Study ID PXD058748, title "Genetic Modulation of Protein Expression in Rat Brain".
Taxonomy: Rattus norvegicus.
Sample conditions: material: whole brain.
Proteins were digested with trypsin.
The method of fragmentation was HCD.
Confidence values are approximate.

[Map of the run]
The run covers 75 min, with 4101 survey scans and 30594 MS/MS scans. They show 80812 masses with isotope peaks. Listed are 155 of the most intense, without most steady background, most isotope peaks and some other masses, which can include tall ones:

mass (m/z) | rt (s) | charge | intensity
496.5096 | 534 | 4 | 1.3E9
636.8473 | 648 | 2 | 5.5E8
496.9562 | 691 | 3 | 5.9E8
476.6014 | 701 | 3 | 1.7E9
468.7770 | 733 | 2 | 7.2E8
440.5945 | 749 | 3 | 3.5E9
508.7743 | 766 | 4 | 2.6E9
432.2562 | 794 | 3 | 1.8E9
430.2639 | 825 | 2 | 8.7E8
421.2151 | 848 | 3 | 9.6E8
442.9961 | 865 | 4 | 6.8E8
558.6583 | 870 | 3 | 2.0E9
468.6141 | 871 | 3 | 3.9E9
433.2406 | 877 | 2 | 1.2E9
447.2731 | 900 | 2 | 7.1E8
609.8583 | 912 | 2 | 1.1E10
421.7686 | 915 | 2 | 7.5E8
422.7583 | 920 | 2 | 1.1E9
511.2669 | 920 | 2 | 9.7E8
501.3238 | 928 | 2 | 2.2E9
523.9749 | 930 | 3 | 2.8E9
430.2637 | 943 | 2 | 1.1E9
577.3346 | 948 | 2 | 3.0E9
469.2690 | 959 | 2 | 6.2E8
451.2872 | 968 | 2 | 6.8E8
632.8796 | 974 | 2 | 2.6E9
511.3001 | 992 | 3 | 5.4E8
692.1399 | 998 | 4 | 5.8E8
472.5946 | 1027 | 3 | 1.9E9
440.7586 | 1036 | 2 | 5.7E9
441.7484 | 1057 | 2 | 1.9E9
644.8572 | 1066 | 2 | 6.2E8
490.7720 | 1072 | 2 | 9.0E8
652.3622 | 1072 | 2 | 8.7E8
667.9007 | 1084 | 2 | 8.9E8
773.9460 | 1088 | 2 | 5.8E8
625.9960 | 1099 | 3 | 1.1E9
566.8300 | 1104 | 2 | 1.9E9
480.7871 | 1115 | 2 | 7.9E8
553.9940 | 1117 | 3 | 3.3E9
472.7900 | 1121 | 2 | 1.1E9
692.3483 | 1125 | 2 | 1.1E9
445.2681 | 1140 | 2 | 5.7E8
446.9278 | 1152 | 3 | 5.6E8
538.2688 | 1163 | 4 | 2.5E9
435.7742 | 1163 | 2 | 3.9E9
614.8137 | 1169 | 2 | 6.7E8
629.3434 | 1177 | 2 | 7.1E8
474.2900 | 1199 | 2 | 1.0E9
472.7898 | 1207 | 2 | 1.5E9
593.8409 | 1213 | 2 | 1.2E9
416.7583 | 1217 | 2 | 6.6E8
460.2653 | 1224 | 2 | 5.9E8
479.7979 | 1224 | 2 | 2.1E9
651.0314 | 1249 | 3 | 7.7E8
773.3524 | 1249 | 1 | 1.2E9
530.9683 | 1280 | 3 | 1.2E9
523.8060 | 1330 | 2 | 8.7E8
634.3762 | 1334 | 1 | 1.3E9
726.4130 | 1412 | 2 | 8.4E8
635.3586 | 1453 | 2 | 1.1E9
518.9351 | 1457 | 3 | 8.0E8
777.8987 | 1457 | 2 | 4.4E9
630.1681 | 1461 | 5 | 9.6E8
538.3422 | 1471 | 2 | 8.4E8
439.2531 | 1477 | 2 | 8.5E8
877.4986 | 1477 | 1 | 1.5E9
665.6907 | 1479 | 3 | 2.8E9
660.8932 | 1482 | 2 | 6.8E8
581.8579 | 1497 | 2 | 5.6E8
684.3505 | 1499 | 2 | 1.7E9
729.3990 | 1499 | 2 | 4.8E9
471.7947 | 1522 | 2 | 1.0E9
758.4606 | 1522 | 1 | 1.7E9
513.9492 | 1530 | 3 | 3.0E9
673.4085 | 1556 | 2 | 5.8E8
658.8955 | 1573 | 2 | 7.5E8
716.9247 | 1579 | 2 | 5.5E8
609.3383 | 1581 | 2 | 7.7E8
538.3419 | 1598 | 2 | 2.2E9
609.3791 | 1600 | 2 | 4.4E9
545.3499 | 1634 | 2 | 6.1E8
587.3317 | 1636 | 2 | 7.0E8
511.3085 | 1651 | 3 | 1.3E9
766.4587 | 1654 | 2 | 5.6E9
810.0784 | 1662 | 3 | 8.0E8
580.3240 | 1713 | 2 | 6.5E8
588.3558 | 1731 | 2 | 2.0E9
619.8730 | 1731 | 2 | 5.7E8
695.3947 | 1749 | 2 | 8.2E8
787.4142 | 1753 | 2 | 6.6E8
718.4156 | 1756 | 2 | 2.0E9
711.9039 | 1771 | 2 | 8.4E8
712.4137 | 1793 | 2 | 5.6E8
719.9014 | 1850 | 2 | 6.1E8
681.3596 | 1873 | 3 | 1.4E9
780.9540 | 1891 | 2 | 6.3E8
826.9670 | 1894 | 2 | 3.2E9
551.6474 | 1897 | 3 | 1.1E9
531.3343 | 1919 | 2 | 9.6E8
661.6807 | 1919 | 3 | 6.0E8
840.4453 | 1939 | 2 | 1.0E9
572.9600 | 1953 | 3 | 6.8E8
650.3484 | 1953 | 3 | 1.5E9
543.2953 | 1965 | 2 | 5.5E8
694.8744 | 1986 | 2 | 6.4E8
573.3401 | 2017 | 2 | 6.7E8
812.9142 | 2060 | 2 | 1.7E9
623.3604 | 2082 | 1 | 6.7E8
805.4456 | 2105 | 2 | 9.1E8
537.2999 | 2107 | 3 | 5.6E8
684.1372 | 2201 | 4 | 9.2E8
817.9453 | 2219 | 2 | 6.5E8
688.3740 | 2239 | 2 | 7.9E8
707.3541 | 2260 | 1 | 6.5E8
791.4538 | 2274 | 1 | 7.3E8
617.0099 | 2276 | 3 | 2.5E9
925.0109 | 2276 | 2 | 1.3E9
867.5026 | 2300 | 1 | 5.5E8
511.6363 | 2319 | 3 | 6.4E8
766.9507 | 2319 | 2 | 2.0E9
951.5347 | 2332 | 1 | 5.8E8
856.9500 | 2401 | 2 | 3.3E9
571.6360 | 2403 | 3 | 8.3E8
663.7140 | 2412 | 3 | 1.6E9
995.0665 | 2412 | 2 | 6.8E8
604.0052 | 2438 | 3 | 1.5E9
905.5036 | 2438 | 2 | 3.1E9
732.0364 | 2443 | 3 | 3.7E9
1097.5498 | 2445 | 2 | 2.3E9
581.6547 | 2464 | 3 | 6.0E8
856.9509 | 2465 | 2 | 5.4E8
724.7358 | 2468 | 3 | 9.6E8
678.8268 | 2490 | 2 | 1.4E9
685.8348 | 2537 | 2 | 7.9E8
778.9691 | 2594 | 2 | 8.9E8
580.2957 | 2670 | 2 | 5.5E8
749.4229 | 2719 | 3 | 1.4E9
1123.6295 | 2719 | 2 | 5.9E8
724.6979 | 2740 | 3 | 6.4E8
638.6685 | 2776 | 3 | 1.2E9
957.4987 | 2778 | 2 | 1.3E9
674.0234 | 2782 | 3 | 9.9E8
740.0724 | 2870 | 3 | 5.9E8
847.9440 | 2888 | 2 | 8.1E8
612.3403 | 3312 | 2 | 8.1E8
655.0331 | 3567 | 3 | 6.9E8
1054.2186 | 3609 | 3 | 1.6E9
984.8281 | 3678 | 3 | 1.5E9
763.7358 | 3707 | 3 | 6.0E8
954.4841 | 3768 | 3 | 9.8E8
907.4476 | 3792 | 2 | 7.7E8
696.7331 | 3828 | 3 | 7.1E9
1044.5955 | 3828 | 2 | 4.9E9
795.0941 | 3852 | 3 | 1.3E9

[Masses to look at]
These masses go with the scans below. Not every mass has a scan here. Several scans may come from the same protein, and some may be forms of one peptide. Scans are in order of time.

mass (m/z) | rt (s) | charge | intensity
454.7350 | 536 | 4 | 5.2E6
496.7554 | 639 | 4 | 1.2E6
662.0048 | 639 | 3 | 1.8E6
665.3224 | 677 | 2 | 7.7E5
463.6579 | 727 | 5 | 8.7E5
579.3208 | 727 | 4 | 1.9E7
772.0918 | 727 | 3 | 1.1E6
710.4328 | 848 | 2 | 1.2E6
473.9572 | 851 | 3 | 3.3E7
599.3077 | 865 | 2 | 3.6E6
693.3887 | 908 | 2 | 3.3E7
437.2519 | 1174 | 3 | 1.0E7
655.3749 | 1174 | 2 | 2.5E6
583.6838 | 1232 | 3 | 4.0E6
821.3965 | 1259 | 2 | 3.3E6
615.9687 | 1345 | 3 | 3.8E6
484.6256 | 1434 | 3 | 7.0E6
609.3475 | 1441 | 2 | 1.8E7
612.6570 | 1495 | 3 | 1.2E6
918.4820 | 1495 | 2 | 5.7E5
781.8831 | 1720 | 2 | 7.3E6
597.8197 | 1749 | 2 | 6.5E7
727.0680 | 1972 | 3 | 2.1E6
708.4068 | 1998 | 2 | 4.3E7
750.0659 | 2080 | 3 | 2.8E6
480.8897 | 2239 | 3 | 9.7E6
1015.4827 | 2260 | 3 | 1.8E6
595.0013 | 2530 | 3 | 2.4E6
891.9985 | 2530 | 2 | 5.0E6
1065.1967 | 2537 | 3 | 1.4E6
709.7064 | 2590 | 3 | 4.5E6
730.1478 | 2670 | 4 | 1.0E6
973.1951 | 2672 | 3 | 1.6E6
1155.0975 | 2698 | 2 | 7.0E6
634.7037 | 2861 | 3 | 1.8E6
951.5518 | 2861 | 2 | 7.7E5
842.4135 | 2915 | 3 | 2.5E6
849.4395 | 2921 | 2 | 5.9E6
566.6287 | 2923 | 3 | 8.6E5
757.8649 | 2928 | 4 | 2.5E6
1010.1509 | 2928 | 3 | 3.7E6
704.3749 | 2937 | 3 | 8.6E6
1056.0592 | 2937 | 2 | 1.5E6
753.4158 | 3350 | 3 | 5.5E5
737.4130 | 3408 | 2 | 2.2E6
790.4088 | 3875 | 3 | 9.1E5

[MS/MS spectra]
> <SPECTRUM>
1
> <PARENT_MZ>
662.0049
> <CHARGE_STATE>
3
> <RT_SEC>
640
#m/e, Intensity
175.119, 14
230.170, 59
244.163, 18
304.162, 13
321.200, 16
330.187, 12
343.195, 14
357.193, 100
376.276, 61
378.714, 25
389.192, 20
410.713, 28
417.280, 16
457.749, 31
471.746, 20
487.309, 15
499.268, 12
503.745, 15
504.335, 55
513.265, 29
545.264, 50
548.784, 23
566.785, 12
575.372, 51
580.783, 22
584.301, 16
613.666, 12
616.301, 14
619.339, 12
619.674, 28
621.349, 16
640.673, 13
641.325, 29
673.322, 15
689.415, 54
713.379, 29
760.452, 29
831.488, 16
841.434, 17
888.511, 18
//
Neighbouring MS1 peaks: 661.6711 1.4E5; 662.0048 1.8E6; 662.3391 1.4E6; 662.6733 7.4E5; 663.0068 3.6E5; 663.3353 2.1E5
Proposed peptide: (tmt)-REM(ox)DQTM(ox)AANAQK(tmt) - 99%
Identified fragments:
230.170: tag ion
376.276: y1
389.192: b4(2+)
487.309: y2-NH3
503.745: b6(2+)
504.335: y2
575.372: y3
640.673: prec-CH4SO(3+)
689.415: y4
713.379: b4-CH4SO
760.452: y5
831.488: y6
841.434: b5-CH4SO

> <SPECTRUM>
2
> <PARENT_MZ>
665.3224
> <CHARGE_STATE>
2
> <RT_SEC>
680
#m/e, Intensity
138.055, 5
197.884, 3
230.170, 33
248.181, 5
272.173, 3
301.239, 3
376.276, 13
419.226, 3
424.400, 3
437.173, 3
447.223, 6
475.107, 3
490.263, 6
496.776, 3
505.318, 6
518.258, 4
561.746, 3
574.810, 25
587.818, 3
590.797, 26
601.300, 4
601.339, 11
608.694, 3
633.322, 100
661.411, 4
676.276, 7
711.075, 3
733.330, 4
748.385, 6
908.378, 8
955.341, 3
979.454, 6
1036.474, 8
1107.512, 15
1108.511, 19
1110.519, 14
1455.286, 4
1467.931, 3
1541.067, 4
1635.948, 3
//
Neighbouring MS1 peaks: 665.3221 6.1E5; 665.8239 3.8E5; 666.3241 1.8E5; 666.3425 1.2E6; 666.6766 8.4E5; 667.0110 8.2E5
Proposed peptide: (tmt)-GC(cam)AM(ox)C(cam)EK(tmt) - 90%
Identified fragments:
230.170: tag ion
376.276: y1
419.226: a2
447.223: b2
490.263: a3
505.318: y2
518.258: b3
601.300: b4-CH4SO
633.322: prec-CH4SO(2+)
748.385: y4-CH4SO
979.454: y6-CH4SO

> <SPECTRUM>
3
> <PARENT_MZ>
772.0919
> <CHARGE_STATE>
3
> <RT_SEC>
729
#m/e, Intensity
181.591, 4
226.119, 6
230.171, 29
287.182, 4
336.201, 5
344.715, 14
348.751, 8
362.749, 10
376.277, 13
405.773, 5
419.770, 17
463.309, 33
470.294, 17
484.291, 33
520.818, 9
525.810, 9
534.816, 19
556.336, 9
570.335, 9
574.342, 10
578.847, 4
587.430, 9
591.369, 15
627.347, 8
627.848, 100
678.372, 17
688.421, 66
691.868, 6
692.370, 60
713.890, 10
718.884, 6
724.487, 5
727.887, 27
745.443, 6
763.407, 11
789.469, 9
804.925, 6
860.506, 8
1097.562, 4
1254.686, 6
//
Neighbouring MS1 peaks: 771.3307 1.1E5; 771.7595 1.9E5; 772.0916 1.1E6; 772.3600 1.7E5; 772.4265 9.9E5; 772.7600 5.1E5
Proposed peptide: (tmt)-K(tmt)HNETADEAATPQSK(tmt) - 99%
Identified fragments:
226.119: internal PQ
230.171: tag ion
287.182: y3-H2O(2+)
336.201: y4-NH3(2+)
344.715: y4(2+)
362.749: b2(2+)
376.277: y1
419.770: b3(2+)
463.309: y2
484.291: b4(2+)
525.810: b5-H2O(2+)
534.816: b5(2+)
570.335: b6(2+)
574.342: y3-NH3
587.430: b1
591.369: y3
627.848: b7(2+)
688.421: y4
692.370: b8(2+)
718.884: b9-H2O(2+)
724.487: b2
727.887: b9(2+)
763.407: b10(2+)
789.469: y5
804.925: b11-H2O(2+)
860.506: y6
1254.686: b7

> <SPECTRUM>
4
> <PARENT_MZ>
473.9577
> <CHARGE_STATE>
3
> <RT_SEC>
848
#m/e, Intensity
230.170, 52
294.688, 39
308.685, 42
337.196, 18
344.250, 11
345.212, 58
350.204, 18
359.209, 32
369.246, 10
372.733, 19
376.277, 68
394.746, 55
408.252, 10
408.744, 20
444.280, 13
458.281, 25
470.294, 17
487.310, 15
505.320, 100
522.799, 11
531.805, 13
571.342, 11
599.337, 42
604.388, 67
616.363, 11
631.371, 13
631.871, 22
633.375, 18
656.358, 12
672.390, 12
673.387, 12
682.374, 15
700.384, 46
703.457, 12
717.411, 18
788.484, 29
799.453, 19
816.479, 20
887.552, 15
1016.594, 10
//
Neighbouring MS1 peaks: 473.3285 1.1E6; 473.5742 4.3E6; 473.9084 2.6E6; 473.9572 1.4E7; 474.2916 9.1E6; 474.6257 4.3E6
Proposed peptide: (tmt)-RTETVVEK(tmt) - 99%
Identified fragments:
230.170: tag ion
308.685: b3(2+)
350.204: b4-H2O(2+)
359.209: b4(2+)
376.277: y1
408.744: b5(2+)
458.281: b6(2+)
470.294: b2-NH3
487.310: y2-H2O
505.320: y2
522.799: b7(2+)
599.337: b3-NH3
604.388: y3
616.363: b3
700.384: b4-NH3
703.457: y4
717.411: b4
788.484: a5
799.453: b5-NH3
816.479: b5
1016.594: y7-H2O

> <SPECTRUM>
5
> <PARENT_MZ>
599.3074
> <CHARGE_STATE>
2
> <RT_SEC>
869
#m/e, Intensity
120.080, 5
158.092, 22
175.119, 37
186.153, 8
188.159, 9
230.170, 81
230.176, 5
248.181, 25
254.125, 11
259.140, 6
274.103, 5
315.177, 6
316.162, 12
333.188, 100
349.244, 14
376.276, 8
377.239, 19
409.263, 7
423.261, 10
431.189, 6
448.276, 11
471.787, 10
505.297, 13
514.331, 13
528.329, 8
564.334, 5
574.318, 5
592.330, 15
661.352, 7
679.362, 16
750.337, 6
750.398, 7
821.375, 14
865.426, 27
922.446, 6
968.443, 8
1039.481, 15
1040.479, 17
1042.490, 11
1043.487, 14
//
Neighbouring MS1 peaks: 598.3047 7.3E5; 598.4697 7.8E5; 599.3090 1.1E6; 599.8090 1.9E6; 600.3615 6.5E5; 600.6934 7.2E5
Proposed peptide: (tmt)-FAGSSADGTR - 99%
Identified fragments:
120.080: imm F
158.092: y1-NH3
175.119: y1
230.170: tag ion
259.140: y2-NH3
274.103: internal SAD
315.177: y3-H2O
316.162: y3-NH3
333.188: y3
349.244: a1
377.239: b1
431.189: y4-NH3
448.276: b2
505.297: b3
564.334: a4
574.318: b4-H2O
592.330: b4
661.352: b5-H2O
679.362: b5
750.337: y8
750.398: b6
821.375: y9
865.426: b7
922.446: b8

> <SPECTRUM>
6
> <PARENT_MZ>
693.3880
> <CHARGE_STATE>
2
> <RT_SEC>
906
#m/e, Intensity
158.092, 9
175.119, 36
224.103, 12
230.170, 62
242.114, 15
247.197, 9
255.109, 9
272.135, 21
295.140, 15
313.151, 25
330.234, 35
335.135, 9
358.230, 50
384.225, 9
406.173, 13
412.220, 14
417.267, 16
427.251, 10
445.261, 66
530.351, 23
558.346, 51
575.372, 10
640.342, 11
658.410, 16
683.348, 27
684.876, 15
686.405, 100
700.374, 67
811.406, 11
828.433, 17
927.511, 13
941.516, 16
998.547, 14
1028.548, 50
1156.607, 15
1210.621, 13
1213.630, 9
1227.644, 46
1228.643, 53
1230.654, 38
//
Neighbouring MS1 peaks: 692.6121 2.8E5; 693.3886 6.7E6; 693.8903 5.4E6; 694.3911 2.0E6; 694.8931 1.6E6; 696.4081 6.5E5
Proposed peptide: (tmt)-QSIQPGSAVNR - 99%
Identified fragments:
158.092: y1-NH3
175.119: y1
224.103: internal PGS-H2O
230.170: tag ion
242.114: internal PGS
272.135: y2-NH3
313.151: internal PGSA
330.234: a1
358.230: b1
412.220: internal PGSAV
417.267: a2
427.251: b2-H2O
445.261: b2
530.351: a3
558.346: b3
658.410: a4
683.348: y7-NH3
684.876: prec-NH3(2+)
686.405: b4
700.374: y7
811.406: y8-NH3
828.433: y8
927.511: b7
941.516: y9
998.547: b8
1028.548: y10

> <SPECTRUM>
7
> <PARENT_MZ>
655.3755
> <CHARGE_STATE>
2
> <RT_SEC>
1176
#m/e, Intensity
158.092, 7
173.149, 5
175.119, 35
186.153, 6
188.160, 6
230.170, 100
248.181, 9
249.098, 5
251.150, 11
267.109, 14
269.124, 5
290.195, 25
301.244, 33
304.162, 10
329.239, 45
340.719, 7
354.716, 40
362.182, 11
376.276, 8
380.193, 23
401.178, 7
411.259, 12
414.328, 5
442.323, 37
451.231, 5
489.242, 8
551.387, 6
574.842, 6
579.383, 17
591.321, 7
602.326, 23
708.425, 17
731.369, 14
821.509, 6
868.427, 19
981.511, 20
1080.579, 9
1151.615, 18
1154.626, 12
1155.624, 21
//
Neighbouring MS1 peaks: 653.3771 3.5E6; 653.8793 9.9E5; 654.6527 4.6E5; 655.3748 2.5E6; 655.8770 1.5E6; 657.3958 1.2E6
Proposed peptide: (tmt)-VIHELANER - 99%
Identified fragments:
158.092: y1-NH3
175.119: y1
230.170: tag ion
249.098: internal HE-H2O
251.150: internal IH
267.109: internal HE
301.244: a1
304.162: y2
329.239: b1
354.716: b4(2+)
362.182: internal IHE-H2O
380.193: internal IHE
401.178: y3-NH3
411.259: b5(2+)
414.328: a2
442.323: b2
451.231: internal HELA
489.242: y4
551.387: a3
579.383: b3
602.326: y5
708.425: b4
731.369: y6
821.509: b5
868.427: y7
981.511: y8

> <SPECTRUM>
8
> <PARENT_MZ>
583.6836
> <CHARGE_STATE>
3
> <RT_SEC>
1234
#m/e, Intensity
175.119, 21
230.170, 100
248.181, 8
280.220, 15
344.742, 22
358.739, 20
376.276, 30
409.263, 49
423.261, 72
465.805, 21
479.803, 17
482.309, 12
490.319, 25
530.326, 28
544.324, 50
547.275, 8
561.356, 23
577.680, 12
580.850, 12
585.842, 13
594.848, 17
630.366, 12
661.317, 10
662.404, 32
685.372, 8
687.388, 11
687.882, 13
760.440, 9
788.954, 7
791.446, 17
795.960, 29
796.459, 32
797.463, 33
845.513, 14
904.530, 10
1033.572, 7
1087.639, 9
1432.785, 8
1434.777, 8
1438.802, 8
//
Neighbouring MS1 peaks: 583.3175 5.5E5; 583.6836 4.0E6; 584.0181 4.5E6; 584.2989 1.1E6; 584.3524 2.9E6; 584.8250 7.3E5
Proposed peptide: (tmt)-K(tmt)EELETANK(tmt) - 99%
Identified fragments:
230.170: tag ion
358.739: b2(2+)
376.276: y1
423.261: b3(2+)
479.803: b4(2+)
490.319: y2
544.324: b5(2+)
561.356: y3
577.680: prec-H2O(3+)
585.842: b6-H2O(2+)
594.848: b6(2+)
630.366: b7(2+)
662.404: y4
687.388: b8(2+)
791.446: y5
845.513: b3
904.530: y6
1033.572: y7
1087.639: b5

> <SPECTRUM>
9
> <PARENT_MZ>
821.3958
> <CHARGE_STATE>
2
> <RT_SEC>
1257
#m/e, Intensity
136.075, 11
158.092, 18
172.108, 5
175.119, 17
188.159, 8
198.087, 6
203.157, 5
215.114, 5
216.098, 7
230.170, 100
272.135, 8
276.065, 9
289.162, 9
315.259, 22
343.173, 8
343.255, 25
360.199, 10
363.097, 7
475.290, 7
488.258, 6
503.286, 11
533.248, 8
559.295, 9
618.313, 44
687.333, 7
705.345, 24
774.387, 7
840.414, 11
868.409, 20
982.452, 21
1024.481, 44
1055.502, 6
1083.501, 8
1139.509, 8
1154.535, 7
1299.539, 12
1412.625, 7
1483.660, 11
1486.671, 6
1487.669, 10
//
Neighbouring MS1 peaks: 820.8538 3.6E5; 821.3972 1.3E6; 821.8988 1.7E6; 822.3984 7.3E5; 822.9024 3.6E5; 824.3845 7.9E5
Proposed peptide: (tmt)-LC(cam)DSYNTAQAGGR - 99%
Identified fragments:
136.075: imm Y
158.092: y1-NH3
175.119: y1
198.087: internal NT-H2O
215.114: y2-NH3
216.098: internal NT
230.170: tag ion
272.135: y3-NH3
276.065: internal C(cam)D
289.162: y3
315.259: a1
343.173: y4-NH3
343.255: b1
360.199: y4
363.097: internal C(cam)DS
475.290: a2
488.258: y5
503.286: b2
559.295: y6
618.313: b3
687.333: b4-H2O
705.345: b4
774.387: y8
840.414: a5
868.409: b5
982.452: b6
1024.481: y10
1055.502: a7
1083.501: b7
1139.509: y11
1154.535: b8
1299.539: y12

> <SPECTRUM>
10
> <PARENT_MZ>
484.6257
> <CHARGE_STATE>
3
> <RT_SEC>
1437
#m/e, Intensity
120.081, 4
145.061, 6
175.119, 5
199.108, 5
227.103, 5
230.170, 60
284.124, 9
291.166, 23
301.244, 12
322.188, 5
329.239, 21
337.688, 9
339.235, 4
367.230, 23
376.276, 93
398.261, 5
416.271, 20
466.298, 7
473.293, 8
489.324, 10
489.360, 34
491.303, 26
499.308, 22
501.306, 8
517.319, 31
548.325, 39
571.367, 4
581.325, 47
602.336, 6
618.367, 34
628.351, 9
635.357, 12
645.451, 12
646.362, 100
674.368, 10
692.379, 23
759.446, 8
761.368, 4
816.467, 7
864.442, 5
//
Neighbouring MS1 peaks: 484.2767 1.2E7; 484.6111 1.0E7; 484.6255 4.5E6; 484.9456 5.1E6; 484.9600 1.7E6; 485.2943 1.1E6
Proposed peptide: (tmt)-HVDPEGVIK(tmt) - 99%
Identified fragments:
230.170: tag ion
284.124: internal PEG
291.166: b3(2+)
339.235: a1
367.230: b1
376.276: y1
466.298: b2
489.360: y2
581.325: b3
645.451: y4
864.442: b6

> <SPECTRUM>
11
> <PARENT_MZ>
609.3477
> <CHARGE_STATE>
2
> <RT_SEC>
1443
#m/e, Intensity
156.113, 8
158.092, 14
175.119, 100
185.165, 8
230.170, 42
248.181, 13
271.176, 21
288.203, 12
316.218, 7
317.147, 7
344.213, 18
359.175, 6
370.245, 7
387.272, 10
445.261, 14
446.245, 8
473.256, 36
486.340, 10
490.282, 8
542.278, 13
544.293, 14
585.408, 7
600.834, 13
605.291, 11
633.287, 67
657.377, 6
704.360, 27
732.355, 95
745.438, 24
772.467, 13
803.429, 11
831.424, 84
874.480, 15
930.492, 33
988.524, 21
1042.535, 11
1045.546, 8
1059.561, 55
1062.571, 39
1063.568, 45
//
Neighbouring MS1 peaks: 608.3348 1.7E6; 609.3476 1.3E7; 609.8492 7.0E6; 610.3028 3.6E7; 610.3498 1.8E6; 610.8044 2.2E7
Proposed peptide: (tmt)-NEC(cam)VVVIR - 99%
Identified fragments:
158.092: y1-NH3
175.119: y1
230.170: tag ion
271.176: y2-NH3
288.203: y2
316.218: a1
344.213: b1
359.175: internal C(cam)VV
370.245: y3-NH3
387.272: y3
445.261: a2
473.256: b2
486.340: y4
585.408: y5
600.834: prec-NH3(2+)
605.291: a3
633.287: b3
704.360: a4
732.355: b4
745.438: y6
803.429: a5
831.424: b5
874.480: y7
930.492: b6

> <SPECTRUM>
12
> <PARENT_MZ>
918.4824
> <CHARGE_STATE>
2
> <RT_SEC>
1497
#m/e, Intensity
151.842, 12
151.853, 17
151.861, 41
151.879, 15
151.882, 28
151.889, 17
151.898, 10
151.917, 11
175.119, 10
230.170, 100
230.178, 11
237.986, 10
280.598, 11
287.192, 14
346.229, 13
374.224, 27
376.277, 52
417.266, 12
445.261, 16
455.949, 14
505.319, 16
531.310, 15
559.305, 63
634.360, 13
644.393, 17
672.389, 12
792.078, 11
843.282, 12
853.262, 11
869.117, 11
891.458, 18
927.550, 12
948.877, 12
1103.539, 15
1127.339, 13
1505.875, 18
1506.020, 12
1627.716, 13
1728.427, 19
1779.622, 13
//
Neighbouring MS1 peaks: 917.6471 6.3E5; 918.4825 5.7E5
Proposed peptide: (tmt)-GSAGGLC(cam)SPSVEEK(tmt) - 99%
Identified fragments:
230.170: tag ion
287.192: b1
346.229: a2
374.224: b2
376.277: y1
417.266: a3
445.261: b3
505.319: y2
531.310: a5
559.305: b5
634.360: y3
644.393: a6
672.389: b6
1103.539: b10

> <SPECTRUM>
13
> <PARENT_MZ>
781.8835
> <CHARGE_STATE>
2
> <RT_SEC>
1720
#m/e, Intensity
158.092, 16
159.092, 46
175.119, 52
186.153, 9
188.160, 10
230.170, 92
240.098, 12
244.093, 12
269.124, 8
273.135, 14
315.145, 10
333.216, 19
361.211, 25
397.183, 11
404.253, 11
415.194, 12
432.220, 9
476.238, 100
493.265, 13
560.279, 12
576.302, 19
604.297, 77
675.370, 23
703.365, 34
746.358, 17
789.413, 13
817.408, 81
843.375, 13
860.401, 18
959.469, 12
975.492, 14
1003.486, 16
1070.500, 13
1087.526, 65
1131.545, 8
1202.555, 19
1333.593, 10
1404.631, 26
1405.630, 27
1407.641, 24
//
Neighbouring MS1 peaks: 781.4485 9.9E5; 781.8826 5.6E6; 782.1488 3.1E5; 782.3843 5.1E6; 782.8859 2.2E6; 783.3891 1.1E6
Proposed peptide: (tmt)-MDQVNWQQER - 99%
Identified fragments:
158.092: y1-NH3
159.092: imm W
175.119: y1
230.170: tag ion
244.093: internal DQ
315.145: internal WQ
333.216: a1
361.211: b1
415.194: y3-NH3
432.220: y3
476.238: b2
560.279: y4
576.302: a3
604.297: b3
675.370: a4
703.365: b4
746.358: y5
789.413: a5
817.408: b5
843.375: y6-NH3
860.401: y6
959.469: y7
975.492: a6
1003.486: b6
1070.500: y8-NH3
1087.526: y8
1131.545: b7
1202.555: y9

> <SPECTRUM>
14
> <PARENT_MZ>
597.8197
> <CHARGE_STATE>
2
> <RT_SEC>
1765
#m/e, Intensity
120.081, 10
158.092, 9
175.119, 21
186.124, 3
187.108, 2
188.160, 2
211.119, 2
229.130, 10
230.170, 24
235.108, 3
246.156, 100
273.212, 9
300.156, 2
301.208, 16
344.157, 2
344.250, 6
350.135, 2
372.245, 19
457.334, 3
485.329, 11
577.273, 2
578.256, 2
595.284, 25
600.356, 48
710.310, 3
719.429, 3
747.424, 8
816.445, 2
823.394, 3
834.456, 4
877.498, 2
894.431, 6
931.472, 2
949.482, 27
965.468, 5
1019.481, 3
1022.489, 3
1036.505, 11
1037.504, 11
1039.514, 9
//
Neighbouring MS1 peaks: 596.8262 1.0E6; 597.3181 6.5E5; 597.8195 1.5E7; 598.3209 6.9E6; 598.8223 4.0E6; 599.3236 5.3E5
Proposed peptide: (tmt)-AALDFSDAR - 99%
Identified fragments:
120.081: imm F
158.092: y1-NH3
175.119: y1
229.130: y2-NH3
230.170: tag ion
235.108: internal FS
246.156: y2
273.212: a1
300.156: internal ALD
301.208: b1
344.157: y3-NH3
344.250: a2
350.135: internal DFS
372.245: b2
457.334: a3
485.329: b3
577.273: y5-H2O
578.256: y5-NH3
595.284: y5
600.356: b4
710.310: y6
719.429: a5
747.424: b5
816.445: b6-H2O
823.394: y7
834.456: b6
894.431: y8
931.472: b7-H2O
949.482: b7

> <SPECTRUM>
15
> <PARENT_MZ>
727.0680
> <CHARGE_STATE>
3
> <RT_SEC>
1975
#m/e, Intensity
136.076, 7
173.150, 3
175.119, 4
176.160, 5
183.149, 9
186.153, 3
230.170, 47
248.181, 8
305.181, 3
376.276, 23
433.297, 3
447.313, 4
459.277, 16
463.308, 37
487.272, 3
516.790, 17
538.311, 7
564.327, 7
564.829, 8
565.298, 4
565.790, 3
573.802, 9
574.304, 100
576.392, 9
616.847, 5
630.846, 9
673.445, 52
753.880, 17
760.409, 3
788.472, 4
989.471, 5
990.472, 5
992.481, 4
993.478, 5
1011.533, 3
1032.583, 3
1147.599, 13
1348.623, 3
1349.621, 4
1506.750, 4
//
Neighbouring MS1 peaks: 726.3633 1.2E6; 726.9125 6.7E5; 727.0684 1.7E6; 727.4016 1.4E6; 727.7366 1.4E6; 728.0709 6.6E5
Proposed peptide: (tmt)-TK(tmt)NDDDIMDPISK(tmt) - 99%
Identified fragments:
230.170: tag ion
376.276: y1
459.277: b4(2+)
463.308: y2
516.790: b5(2+)
565.298: b6-H2O(2+)
565.790: b6-NH3(2+)
574.304: b6(2+)
576.392: y3
630.846: b7(2+)
673.445: y4
753.880: b9(2+)
788.472: y5
1147.599: b6
1506.750: b9

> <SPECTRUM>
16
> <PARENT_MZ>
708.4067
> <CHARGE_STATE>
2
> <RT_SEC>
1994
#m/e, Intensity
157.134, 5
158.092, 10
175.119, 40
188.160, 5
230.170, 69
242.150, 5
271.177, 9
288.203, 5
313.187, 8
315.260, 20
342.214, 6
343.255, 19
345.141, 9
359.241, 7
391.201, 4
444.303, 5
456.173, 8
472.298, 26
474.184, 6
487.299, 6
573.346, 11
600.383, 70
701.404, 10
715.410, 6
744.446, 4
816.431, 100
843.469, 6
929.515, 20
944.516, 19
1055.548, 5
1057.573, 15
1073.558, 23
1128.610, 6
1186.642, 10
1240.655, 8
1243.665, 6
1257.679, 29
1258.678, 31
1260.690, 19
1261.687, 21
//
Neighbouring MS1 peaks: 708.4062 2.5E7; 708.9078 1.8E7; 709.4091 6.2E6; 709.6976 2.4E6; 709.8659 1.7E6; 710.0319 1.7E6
Proposed peptide: (tmt)-IETQDIQALR - 99%
Identified fragments:
158.092: y1-NH3
175.119: y1
230.170: tag ion
242.150: internal IQ
271.177: y2-NH3
288.203: y2
313.187: internal IQA
315.260: a1
342.214: y3-NH3
343.255: b1
345.141: internal TQD
359.241: y3
444.303: a2
472.298: b2
474.184: internal ETQD
487.299: y4
573.346: b3
600.383: y5
701.404: b4
715.410: y6
816.431: b5
843.469: y7
929.515: b6
944.516: y8
1055.548: y9-H2O
1057.573: b7
1073.558: y9
1128.610: b8

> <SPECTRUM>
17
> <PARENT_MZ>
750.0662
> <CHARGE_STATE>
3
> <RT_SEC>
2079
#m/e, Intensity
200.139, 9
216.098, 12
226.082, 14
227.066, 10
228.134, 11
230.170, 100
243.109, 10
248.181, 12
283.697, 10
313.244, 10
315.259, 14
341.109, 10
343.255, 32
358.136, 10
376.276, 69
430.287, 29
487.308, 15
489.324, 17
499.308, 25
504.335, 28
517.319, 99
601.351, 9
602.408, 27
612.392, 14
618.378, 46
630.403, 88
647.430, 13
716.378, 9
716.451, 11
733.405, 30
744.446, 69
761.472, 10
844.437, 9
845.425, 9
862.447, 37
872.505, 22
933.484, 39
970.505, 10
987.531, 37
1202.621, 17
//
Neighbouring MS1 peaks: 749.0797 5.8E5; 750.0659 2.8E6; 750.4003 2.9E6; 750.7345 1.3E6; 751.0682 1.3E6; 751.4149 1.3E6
Proposed peptide: (tmt)-LSSLNQDTNLAEDNQK(tmt) - 99%
Identified fragments:
200.139: internal LN-CO
216.098: internal TN
228.134: internal LN
230.170: tag ion
243.109: internal NQ
315.259: a1
343.255: b1
358.136: internal NQD
376.276: y1
430.287: b2
487.308: y2-NH3
489.324: a3
499.308: b3-H2O
504.335: y2
517.319: b3
601.351: y3-NH3
602.408: a4
612.392: b4-H2O
618.378: y3
630.403: b4
716.378: y4-NH3
716.451: a5
733.405: y4
744.446: b5
844.437: y5-H2O
845.425: y5-NH3
862.447: y5
872.505: b6
933.484: y6
970.505: b7-NH3
987.531: b7
1202.621: b9

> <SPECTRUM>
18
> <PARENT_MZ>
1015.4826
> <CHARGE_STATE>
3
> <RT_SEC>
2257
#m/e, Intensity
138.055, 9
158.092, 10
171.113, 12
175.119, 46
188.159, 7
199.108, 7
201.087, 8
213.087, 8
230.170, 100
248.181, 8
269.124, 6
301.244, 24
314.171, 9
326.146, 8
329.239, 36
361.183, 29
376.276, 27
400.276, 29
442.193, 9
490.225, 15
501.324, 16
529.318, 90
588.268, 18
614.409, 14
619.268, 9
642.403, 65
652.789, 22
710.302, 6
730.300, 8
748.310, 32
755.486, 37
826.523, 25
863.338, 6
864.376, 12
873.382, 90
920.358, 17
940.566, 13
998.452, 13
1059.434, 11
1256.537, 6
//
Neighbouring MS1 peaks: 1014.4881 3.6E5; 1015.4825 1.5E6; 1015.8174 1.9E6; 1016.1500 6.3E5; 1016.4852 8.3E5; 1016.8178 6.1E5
Proposed peptide: (tmt)-VAELLANM(ox)PDPTQDEVRGDEEEGER - 99%
Identified fragments:
158.092: y1-NH3
171.113: internal PT-CO
175.119: y1
199.108: internal PT
201.087: internal AE
213.087: internal PD
230.170: tag ion
301.244: a1
314.171: internal AEL
329.239: b1
361.183: y3
400.276: b2
442.193: internal DPTQ
490.225: y4
501.324: a3
529.318: b3
588.268: y10(2+)
614.409: a4
619.268: y5
642.403: b4
652.789: y11(2+)
710.302: y12(2+)
730.300: y6-H2O
748.310: y6
755.486: b5
826.523: b6
863.338: y7
864.376: y15-H2O(2+)
873.382: y15(2+)
920.358: y8
940.566: b7
1059.434: y9-NH3

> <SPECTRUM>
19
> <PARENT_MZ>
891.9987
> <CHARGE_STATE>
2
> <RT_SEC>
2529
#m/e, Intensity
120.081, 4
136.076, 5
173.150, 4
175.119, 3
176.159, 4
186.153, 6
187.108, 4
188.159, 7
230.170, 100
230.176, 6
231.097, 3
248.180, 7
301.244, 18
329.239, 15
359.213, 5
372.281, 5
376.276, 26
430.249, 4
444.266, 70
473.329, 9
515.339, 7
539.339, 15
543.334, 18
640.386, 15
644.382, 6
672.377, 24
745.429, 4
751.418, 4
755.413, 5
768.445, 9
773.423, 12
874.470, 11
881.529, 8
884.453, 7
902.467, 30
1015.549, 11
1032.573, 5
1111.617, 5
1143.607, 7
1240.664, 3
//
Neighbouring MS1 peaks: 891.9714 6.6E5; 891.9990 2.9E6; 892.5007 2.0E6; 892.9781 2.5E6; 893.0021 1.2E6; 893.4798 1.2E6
Proposed peptide: (tmt)-VDVETELQTYK(tmt) - 99%
Identified fragments:
136.076: imm Y
230.170: tag ion
231.097: internal ET
301.244: a1
329.239: b1
376.276: y1
444.266: b2
515.339: a3
539.339: y2
543.334: b3
640.386: y3
644.382: a4
672.377: b4
745.429: a5
751.418: y4-NH3
755.413: b5-H2O
768.445: y4
773.423: b5
874.470: a6
881.529: y5
884.453: b6-H2O
902.467: b6
1015.549: b7
1111.617: y7
1143.607: b8
1240.664: y8

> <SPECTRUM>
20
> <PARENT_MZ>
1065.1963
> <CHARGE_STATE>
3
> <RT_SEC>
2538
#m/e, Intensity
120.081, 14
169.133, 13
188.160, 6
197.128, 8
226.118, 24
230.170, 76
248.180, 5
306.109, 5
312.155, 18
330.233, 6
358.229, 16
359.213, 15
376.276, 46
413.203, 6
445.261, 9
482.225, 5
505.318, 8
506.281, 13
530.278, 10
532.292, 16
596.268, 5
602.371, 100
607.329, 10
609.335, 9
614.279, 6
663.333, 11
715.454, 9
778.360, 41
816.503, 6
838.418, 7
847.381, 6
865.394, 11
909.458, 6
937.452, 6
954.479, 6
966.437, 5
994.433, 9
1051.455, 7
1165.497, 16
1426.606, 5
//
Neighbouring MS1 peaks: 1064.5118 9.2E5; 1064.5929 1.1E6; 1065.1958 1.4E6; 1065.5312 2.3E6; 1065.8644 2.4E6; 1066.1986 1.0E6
Proposed peptide: (tmt)-QSSMDSEGNFNPQPVDTSNITIPEK(tmt) - 99%
Identified fragments:
120.081: imm F
169.133: internal PV-CO
197.128: internal PV
226.118: internal PQ
230.170: tag ion
312.155: internal PVD
330.233: a1
358.229: b1
376.276: y1
413.203: internal PVDT
445.261: b2
505.318: y2
532.292: b3
602.371: y3
614.279: internal PVDTSN
663.333: b4
715.454: y4
778.360: b5
816.503: y5
847.381: b6-H2O
865.394: b6
966.437: a7
994.433: b7
1051.455: b8
1165.497: b9
1426.606: b11

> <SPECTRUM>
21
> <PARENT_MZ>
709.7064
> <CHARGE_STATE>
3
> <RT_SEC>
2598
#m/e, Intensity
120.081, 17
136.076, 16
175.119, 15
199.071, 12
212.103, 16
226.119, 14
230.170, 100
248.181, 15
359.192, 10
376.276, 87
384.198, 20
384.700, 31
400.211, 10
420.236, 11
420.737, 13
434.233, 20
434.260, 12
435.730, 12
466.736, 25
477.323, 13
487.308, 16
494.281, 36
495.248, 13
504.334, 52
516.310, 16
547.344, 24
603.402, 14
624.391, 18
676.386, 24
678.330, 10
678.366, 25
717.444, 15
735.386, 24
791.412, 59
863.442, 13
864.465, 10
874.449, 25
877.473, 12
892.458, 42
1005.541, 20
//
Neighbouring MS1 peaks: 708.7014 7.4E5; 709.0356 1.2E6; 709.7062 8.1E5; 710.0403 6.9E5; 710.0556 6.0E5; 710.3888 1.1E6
Proposed peptide: (tmt)-FGIEDTLM(ox)EENVQK(tmt) - 99%
Identified fragments:
120.081: imm F
230.170: tag ion
376.276: y1
434.260: b2
487.308: y2-NH3
504.334: y2
547.344: b3
603.402: y3
676.386: b4
717.444: y4
791.412: b5
864.465: a6
874.449: b6-H2O
892.458: b6
1005.541: b7

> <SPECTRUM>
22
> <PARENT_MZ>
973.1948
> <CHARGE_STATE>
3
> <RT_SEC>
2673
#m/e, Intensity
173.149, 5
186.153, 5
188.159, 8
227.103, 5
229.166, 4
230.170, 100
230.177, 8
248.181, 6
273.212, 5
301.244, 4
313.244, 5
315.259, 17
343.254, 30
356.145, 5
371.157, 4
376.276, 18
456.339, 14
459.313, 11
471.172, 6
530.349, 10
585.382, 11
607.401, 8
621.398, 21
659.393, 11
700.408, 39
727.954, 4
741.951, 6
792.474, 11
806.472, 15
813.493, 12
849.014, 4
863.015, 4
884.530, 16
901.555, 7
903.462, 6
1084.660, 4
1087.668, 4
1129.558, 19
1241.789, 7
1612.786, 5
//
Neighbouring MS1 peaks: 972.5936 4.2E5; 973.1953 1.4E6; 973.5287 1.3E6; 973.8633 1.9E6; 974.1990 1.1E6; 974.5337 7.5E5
Proposed peptide: (tmt)-LIEDLAK(tmt)PGSELPEEDEAM(ox)K(tmt) - 99%
Identified fragments:
227.103: internal PE
230.170: tag ion
315.259: a1
343.254: b1
356.145: internal PEE
371.157: internal PGSE
376.276: y1
456.339: b2
459.313: y2-CH4SO
471.172: internal PEED
530.349: y3-CH4SO
585.382: b3
621.398: b7(2+)
659.393: y4-CH4SO
700.408: b4
741.951: b10(2+)
806.472: b11(2+)
813.493: b5
863.015: b12(2+)
884.530: b6
903.462: y6-CH4SO
1129.558: y8-CH4SO
1241.789: b7
1612.786: y13-CH4SO

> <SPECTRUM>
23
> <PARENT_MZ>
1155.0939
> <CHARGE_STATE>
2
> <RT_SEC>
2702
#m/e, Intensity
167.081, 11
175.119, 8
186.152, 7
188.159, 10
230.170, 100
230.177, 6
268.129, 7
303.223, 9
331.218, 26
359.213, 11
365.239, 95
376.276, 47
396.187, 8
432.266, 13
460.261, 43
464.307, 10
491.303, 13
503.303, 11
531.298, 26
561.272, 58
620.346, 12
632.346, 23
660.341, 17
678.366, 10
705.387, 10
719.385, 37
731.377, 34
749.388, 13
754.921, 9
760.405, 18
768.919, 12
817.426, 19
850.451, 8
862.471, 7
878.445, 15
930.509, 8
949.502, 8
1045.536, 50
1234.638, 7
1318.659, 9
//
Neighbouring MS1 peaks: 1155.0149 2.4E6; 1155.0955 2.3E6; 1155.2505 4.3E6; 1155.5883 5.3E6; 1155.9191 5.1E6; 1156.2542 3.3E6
Proposed peptide: (tmt)-ESDVAFIPTSGLSGENLTSR - 90%
Identified fragments:
175.119: y1
230.170: tag ion
331.218: a1
359.213: b1
561.272: b3
632.346: a4
660.341: b4
731.377: b5
850.451: a6
878.445: b6
1318.659: y13

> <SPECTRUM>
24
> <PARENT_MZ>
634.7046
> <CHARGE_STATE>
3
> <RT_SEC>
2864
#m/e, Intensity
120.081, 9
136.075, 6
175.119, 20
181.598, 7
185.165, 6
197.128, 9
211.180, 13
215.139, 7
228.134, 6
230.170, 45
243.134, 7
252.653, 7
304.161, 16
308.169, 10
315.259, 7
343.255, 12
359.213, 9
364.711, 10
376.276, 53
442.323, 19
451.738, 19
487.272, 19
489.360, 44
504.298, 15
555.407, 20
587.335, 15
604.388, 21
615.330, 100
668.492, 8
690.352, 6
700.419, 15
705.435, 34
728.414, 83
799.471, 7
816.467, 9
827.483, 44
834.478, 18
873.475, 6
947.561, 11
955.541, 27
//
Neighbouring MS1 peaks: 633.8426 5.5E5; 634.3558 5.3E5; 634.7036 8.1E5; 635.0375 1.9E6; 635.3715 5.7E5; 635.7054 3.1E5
Proposed peptide: (tmt)-EQQLVQLETDLK(tmt) - 99%
Identified fragments:
215.139: internal LE-CO
228.134: internal VQ
230.170: tag ion
243.134: internal LE
359.213: b1
376.276: y1
487.272: b2
489.360: y2
587.335: a3
604.388: y3
615.330: b3
700.419: a4
705.435: y4
728.414: b4
816.467: y5-H2O
827.483: b5
834.478: y5
947.561: y6
955.541: b6

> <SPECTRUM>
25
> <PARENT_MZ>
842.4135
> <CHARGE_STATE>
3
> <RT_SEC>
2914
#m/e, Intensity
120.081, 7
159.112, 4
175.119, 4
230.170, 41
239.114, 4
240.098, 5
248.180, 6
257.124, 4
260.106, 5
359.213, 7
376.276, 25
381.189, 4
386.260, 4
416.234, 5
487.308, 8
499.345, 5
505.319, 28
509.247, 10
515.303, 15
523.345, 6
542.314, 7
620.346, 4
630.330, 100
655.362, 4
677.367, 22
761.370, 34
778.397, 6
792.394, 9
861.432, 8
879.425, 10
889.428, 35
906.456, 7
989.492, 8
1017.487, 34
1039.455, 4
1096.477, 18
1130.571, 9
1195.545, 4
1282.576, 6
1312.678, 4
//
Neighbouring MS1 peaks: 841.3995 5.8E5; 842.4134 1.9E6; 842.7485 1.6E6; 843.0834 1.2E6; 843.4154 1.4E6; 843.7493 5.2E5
Proposed peptide: (tmt)-EGVDMQQLLSVGC(cam)SDGDEK(tmt) - 99%
Identified fragments:
230.170: tag ion
257.124: internal QQ
260.106: internal MQ
359.213: b1
376.276: y1
416.234: b2
487.308: a3
505.319: y2
515.303: b3
620.346: y3
630.330: b4
677.367: y4
761.370: b5
792.394: y5
861.432: a6
879.425: y6
889.428: b6
989.492: a7
1017.487: b7
1039.455: y7
1096.477: y8
1130.571: b8
1195.545: y9
1282.576: y10
1312.678: b10-H2O

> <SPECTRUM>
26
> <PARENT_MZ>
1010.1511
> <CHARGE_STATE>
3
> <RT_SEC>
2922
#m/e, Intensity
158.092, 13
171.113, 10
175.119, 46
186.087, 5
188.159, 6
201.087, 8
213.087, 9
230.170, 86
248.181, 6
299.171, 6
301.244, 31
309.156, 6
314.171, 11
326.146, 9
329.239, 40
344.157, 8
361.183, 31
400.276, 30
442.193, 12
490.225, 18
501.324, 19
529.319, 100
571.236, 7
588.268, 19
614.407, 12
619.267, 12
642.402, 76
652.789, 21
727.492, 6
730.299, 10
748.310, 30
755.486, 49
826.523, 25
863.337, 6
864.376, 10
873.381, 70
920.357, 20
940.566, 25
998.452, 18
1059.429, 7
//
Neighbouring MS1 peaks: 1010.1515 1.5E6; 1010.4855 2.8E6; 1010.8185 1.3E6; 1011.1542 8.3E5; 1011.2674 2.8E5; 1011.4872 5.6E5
Against scan 18, this peptide measures about 15.99 Da lighter. Recurring here: scan 18's y4, y5, y6, y7, y8, y10(2+), y11(2+) and y15(2+).
Proposed peptide: (tmt)-VAELLANMPDPTQDEVRGDEEEGER - 99%
Identified fragments:
158.092: y1-NH3
175.119: y1
186.087: internal AN
201.087: internal AE
213.087: internal PD
230.170: tag ion
299.171: internal LAN
301.244: a1
314.171: internal AEL
329.239: b1
344.157: y3-NH3
361.183: y3
400.276: b2
442.193: internal DPTQ
490.225: y4
501.324: a3
529.319: b3
571.236: internal PTQDE
588.268: y10(2+)
614.407: a4
619.267: y5
642.402: b4
652.789: y11(2+)
727.492: a5
730.299: y6-H2O
748.310: y6
755.486: b5
826.523: b6
863.337: y7
864.376: y15-H2O(2+)
873.381: y15(2+)
920.357: y8
940.566: b7
1059.429: y9-NH3

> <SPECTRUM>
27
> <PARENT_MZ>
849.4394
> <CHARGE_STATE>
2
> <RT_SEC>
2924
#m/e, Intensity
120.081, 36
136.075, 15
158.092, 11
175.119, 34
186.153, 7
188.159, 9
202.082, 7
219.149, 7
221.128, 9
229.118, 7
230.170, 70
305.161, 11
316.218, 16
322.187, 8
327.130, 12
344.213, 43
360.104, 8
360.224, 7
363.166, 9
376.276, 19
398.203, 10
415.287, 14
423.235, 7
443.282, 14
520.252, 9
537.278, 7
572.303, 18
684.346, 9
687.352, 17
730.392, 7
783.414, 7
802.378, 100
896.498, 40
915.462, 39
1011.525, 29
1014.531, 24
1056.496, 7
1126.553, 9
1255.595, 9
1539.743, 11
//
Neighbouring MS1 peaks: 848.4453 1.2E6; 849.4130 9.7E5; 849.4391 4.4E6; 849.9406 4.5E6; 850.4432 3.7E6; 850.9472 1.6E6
Proposed peptide: (tmt)-NVEDDIVFNTFR - 99%
Identified fragments:
120.081: imm F
158.092: y1-NH3
175.119: y1
229.118: internal VE
230.170: tag ion
305.161: y2-NH3
316.218: a1
322.187: y2
344.213: b1
360.104: internal EDD
363.166: internal FNT
415.287: a2
423.235: y3
443.282: b2
520.252: y4-NH3
537.278: y4
684.346: y5
687.352: b4
783.414: y6
802.378: b5
896.498: y7
915.462: b6
1011.525: y8
1014.531: b7
1126.553: y9
1255.595: y10

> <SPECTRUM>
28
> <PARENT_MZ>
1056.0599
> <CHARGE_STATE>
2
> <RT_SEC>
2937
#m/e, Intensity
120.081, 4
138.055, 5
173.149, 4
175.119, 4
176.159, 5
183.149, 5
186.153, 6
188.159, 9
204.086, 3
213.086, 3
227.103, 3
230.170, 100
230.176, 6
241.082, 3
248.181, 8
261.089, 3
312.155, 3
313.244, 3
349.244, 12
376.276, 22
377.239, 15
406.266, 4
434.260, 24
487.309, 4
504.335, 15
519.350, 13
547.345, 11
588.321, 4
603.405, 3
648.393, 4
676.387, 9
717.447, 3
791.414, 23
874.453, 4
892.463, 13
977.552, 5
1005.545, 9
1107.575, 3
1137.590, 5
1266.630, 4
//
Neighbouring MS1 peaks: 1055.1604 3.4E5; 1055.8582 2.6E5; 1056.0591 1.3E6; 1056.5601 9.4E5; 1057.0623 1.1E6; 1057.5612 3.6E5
Relative to scan 21, the neutral mass is about 15.99 Da lighter. Shared peaks include scan 21's b4, b5, b6, b7, y1, y2, y3 and y4.
Proposed peptide: (tmt)-FGIEDTLMEENVQK(tmt) - 99%
Identified fragments:
120.081: imm F
230.170: tag ion
261.089: internal ME
349.244: a1
376.276: y1
377.239: b1
406.266: a2
434.260: b2
487.309: y2-NH3
504.335: y2
519.350: a3
547.345: b3
603.405: y3
648.393: a4
676.387: b4
717.447: y4
791.414: b5
874.453: b6-H2O
892.463: b6
977.552: a7
1005.545: b7

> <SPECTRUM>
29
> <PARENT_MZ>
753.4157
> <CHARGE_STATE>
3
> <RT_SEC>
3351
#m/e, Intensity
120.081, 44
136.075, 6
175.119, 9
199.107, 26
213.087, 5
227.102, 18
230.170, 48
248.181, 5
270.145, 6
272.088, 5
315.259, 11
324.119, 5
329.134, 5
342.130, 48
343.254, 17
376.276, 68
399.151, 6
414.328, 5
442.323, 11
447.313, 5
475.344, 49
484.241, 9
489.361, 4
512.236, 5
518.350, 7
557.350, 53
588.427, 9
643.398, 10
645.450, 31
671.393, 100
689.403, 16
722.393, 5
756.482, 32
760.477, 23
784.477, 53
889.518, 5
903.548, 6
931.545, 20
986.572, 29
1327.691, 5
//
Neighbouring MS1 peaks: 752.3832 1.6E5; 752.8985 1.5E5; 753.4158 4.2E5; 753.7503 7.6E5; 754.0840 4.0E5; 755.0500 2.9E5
Proposed peptide: (tmt)-LVDNIFPEDPEDGLVK(tmt) - 99%
Identified fragments:
120.081: imm F
199.107: internal PE-CO
213.087: internal DP
227.102: internal PE
230.170: tag ion
315.259: a1
324.119: internal PED-H2O
342.130: internal PED
343.254: b1
376.276: y1
399.151: internal PEDG
414.328: a2
442.323: b2
475.344: y2
512.236: internal PEDGL
557.350: b3
588.427: y3
643.398: a4
645.450: y4
671.393: b4
756.482: a5
760.477: y5
784.477: b5
889.518: y6
903.548: a6
931.545: b6
986.572: y7
1327.691: y10

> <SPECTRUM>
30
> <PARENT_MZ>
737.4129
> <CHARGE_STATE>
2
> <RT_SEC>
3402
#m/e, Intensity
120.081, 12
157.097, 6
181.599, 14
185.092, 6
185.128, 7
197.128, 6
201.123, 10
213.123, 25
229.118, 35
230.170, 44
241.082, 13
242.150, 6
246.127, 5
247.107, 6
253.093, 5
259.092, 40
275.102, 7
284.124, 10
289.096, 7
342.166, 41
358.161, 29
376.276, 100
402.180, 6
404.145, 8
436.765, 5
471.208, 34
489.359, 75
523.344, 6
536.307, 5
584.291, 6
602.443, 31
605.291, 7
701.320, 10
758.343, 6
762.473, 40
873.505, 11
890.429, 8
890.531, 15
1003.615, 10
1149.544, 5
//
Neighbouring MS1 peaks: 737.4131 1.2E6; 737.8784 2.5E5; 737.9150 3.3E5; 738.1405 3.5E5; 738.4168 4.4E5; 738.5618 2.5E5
Proposed peptide: (ac)-AVEELQC(cam)IIK(tmt) - 99%
Identified fragments:
185.128: a2
201.123: internal VE-CO
213.123: b2
229.118: internal VE
230.170: tag ion
241.082: internal EE-H2O
242.150: internal LQ
259.092: internal EE
289.096: internal QC(cam)
342.166: b3
358.161: internal VEE
376.276: y1
402.180: internal LQC(cam)
471.208: b4
489.359: y2
584.291: b5
602.443: y3
762.473: y4
873.505: y5-NH3
890.531: y5
1003.615: y6

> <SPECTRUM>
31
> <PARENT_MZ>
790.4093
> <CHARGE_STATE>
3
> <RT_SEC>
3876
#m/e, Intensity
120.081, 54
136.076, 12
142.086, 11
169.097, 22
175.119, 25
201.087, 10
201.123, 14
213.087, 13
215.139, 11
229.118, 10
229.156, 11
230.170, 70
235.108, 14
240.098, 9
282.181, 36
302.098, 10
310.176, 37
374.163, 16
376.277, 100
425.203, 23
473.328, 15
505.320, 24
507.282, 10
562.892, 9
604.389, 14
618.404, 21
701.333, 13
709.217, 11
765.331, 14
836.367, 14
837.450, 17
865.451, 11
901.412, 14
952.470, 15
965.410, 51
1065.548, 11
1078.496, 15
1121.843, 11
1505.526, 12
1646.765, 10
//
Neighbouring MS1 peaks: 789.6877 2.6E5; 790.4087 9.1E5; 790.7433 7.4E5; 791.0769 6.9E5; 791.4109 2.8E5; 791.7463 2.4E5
Proposed peptide: (tmt)-GDM(ox)SEAELLILDEFTTLAR - 90%
Identified fragments:
120.081: imm F
175.119: y1
230.170: tag ion
701.333: b5-CH4SO
765.331: b5
836.367: b6
837.450: y7
901.412: b7-CH4SO
952.470: y8
965.410: b7
1065.548: y9
1078.496: b8

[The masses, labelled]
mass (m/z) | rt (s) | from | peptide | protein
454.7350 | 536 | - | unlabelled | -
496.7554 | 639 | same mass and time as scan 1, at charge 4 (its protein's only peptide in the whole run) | (tmt)-REM(ox)DQTM(ox)AANAQK(tmt) | Cmpk1 (rests on one peptide)
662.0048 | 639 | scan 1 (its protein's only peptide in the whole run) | (tmt)-REM(ox)DQTM(ox)AANAQK(tmt) | Cmpk1 (rests on one peptide)
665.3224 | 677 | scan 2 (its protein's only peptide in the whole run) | (tmt)-GC(cam)AM(ox)C(cam)EK(tmt) | Aga (rests on one peptide)
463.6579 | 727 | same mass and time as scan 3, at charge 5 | (tmt)-K(tmt)HNETADEAATPQSK(tmt) | Nolc1
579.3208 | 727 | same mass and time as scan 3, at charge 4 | (tmt)-K(tmt)HNETADEAATPQSK(tmt) | Nolc1
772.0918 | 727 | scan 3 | (tmt)-K(tmt)HNETADEAATPQSK(tmt) | Nolc1
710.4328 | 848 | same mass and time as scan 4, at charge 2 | (tmt)-RTETVVEK(tmt) | Plxnb1
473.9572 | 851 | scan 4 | (tmt)-RTETVVEK(tmt) | Plxnb1
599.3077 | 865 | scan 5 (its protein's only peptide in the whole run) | (tmt)-FAGSSADGTR | Slc45a1 (rests on one peptide)
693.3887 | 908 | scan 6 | (tmt)-QSIQPGSAVNR | Plxnb1
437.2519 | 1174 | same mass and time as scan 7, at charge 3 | (tmt)-VIHELANER | Top2b
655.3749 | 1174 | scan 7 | (tmt)-VIHELANER | Top2b
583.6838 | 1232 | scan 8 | (tmt)-K(tmt)EELETANK(tmt) | Top2b
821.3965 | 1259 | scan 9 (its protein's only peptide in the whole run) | (tmt)-LC(cam)DSYNTAQAGGR | Rchy1 (rests on one peptide)
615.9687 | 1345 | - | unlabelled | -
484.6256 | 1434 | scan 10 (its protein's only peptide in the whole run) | (tmt)-HVDPEGVIK(tmt) | Hlcs (rests on one peptide)
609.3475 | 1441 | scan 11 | (tmt)-NEC(cam)VVVIR | Eif2s1
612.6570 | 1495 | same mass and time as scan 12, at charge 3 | (tmt)-GSAGGLC(cam)SPSVEEK(tmt) | Bri3bp
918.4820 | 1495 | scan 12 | (tmt)-GSAGGLC(cam)SPSVEEK(tmt) | Bri3bp
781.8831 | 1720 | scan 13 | (tmt)-MDQVNWQQER | Hbs1l
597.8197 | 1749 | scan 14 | (tmt)-AALDFSDAR | Ryr2
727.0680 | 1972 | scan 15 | (tmt)-TK(tmt)NDDDIMDPISK(tmt) | Ppp4r3a
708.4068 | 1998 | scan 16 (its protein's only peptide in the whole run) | (tmt)-IETQDIQALR | Me2 (rests on one peptide)
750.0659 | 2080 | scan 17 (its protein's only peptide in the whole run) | (tmt)-LSSLNQDTNLAEDNQK(tmt) | Similar to thyroid hormone receptor interactor 11 (A6JEJ2) (rests on one peptide)
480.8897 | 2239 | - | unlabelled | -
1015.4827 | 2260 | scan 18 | (tmt)-VAELLANM(ox)PDPTQDEVRGDEEEGER | Ryr2
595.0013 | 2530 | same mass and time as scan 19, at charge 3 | (tmt)-VDVETELQTYK(tmt) | Rufy2
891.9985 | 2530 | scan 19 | (tmt)-VDVETELQTYK(tmt) | Rufy2
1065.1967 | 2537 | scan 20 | (tmt)-QSSMDSEGNFNPQPVDTSNITIPEK(tmt) | Ryr2
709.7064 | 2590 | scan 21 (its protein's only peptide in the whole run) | (tmt)-FGIEDTLM(ox)EENVQK(tmt) | Scgn (rests on one peptide)
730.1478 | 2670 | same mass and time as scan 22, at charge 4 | (tmt)-LIEDLAK(tmt)PGSELPEEDEAM(ox)K(tmt) | Ryr2
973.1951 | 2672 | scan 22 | (tmt)-LIEDLAK(tmt)PGSELPEEDEAM(ox)K(tmt) | Ryr2
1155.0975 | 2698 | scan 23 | (tmt)-ESDVAFIPTSGLSGENLTSR | Hbs1l
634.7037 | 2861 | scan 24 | (tmt)-EQQLVQLETDLK(tmt) | Rufy2
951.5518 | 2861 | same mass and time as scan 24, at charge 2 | (tmt)-EQQLVQLETDLK(tmt) | Rufy2
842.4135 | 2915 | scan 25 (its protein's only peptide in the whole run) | (tmt)-EGVDMQQLLSVGC(cam)SDGDEK(tmt) | Pdcd2l (rests on one peptide)
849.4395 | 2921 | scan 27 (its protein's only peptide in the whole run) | (tmt)-NVEDDIVFNTFR | Pmch (rests on one peptide)
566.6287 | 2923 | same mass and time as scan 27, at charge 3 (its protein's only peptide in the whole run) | (tmt)-NVEDDIVFNTFR | Pmch (rests on one peptide)
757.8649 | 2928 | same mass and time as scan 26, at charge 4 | (tmt)-VAELLANMPDPTQDEVRGDEEEGER | Ryr2
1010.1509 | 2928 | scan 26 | (tmt)-VAELLANMPDPTQDEVRGDEEEGER | Ryr2
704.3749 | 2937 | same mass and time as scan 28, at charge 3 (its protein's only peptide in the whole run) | (tmt)-FGIEDTLMEENVQK(tmt) | Scgn (rests on one peptide)
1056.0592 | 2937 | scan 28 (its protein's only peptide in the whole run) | (tmt)-FGIEDTLMEENVQK(tmt) | Scgn (rests on one peptide)
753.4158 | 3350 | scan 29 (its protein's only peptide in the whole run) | (tmt)-LVDNIFPEDPEDGLVK(tmt) | Efr3b (rests on one peptide)
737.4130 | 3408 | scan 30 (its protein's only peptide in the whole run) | (ac)-AVEELQC(cam)IIK(tmt) | Glmn (rests on one peptide)
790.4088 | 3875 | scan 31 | (tmt)-GDM(ox)SEAELLILDEFTTLAR | Ryr2

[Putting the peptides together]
- Scans 4 and 6: 2 peptides of Plexin-B1 (Plxnb1, D3ZDX5). These scans cover residues 445-455 and 1664-1671 of its 2121 residues.
- Scans 7 and 8: 2 peptides of DNA topoisomerase 2 (Top2b, A0A8I5Y7L4). These scans cover residues 22-30 and 297-305 of its 1614 residues.
- Scans 13 and 23: 2 peptides of HBS1-like protein (Hbs1l, Q6AXM7). These scans cover residues 403-412 and 431-450 of its 679 residues.
- Scans 14, 18, 20, 22, 26 and 31: 5 peptides of Ryanodine receptor 2 (Ryr2, B0LPN4). These scans cover residues 2684-2708, 3338-3356, 3620-3639, 4315-4339 and 4663-4671 of its 4955 residues.
- Scans 19 and 24: 2 peptides of RUN and FYVE domain containing 2 (Rufy2, A0A0G2K4D6). These scans cover residues 409-419 and 570-581 of its 723 residues.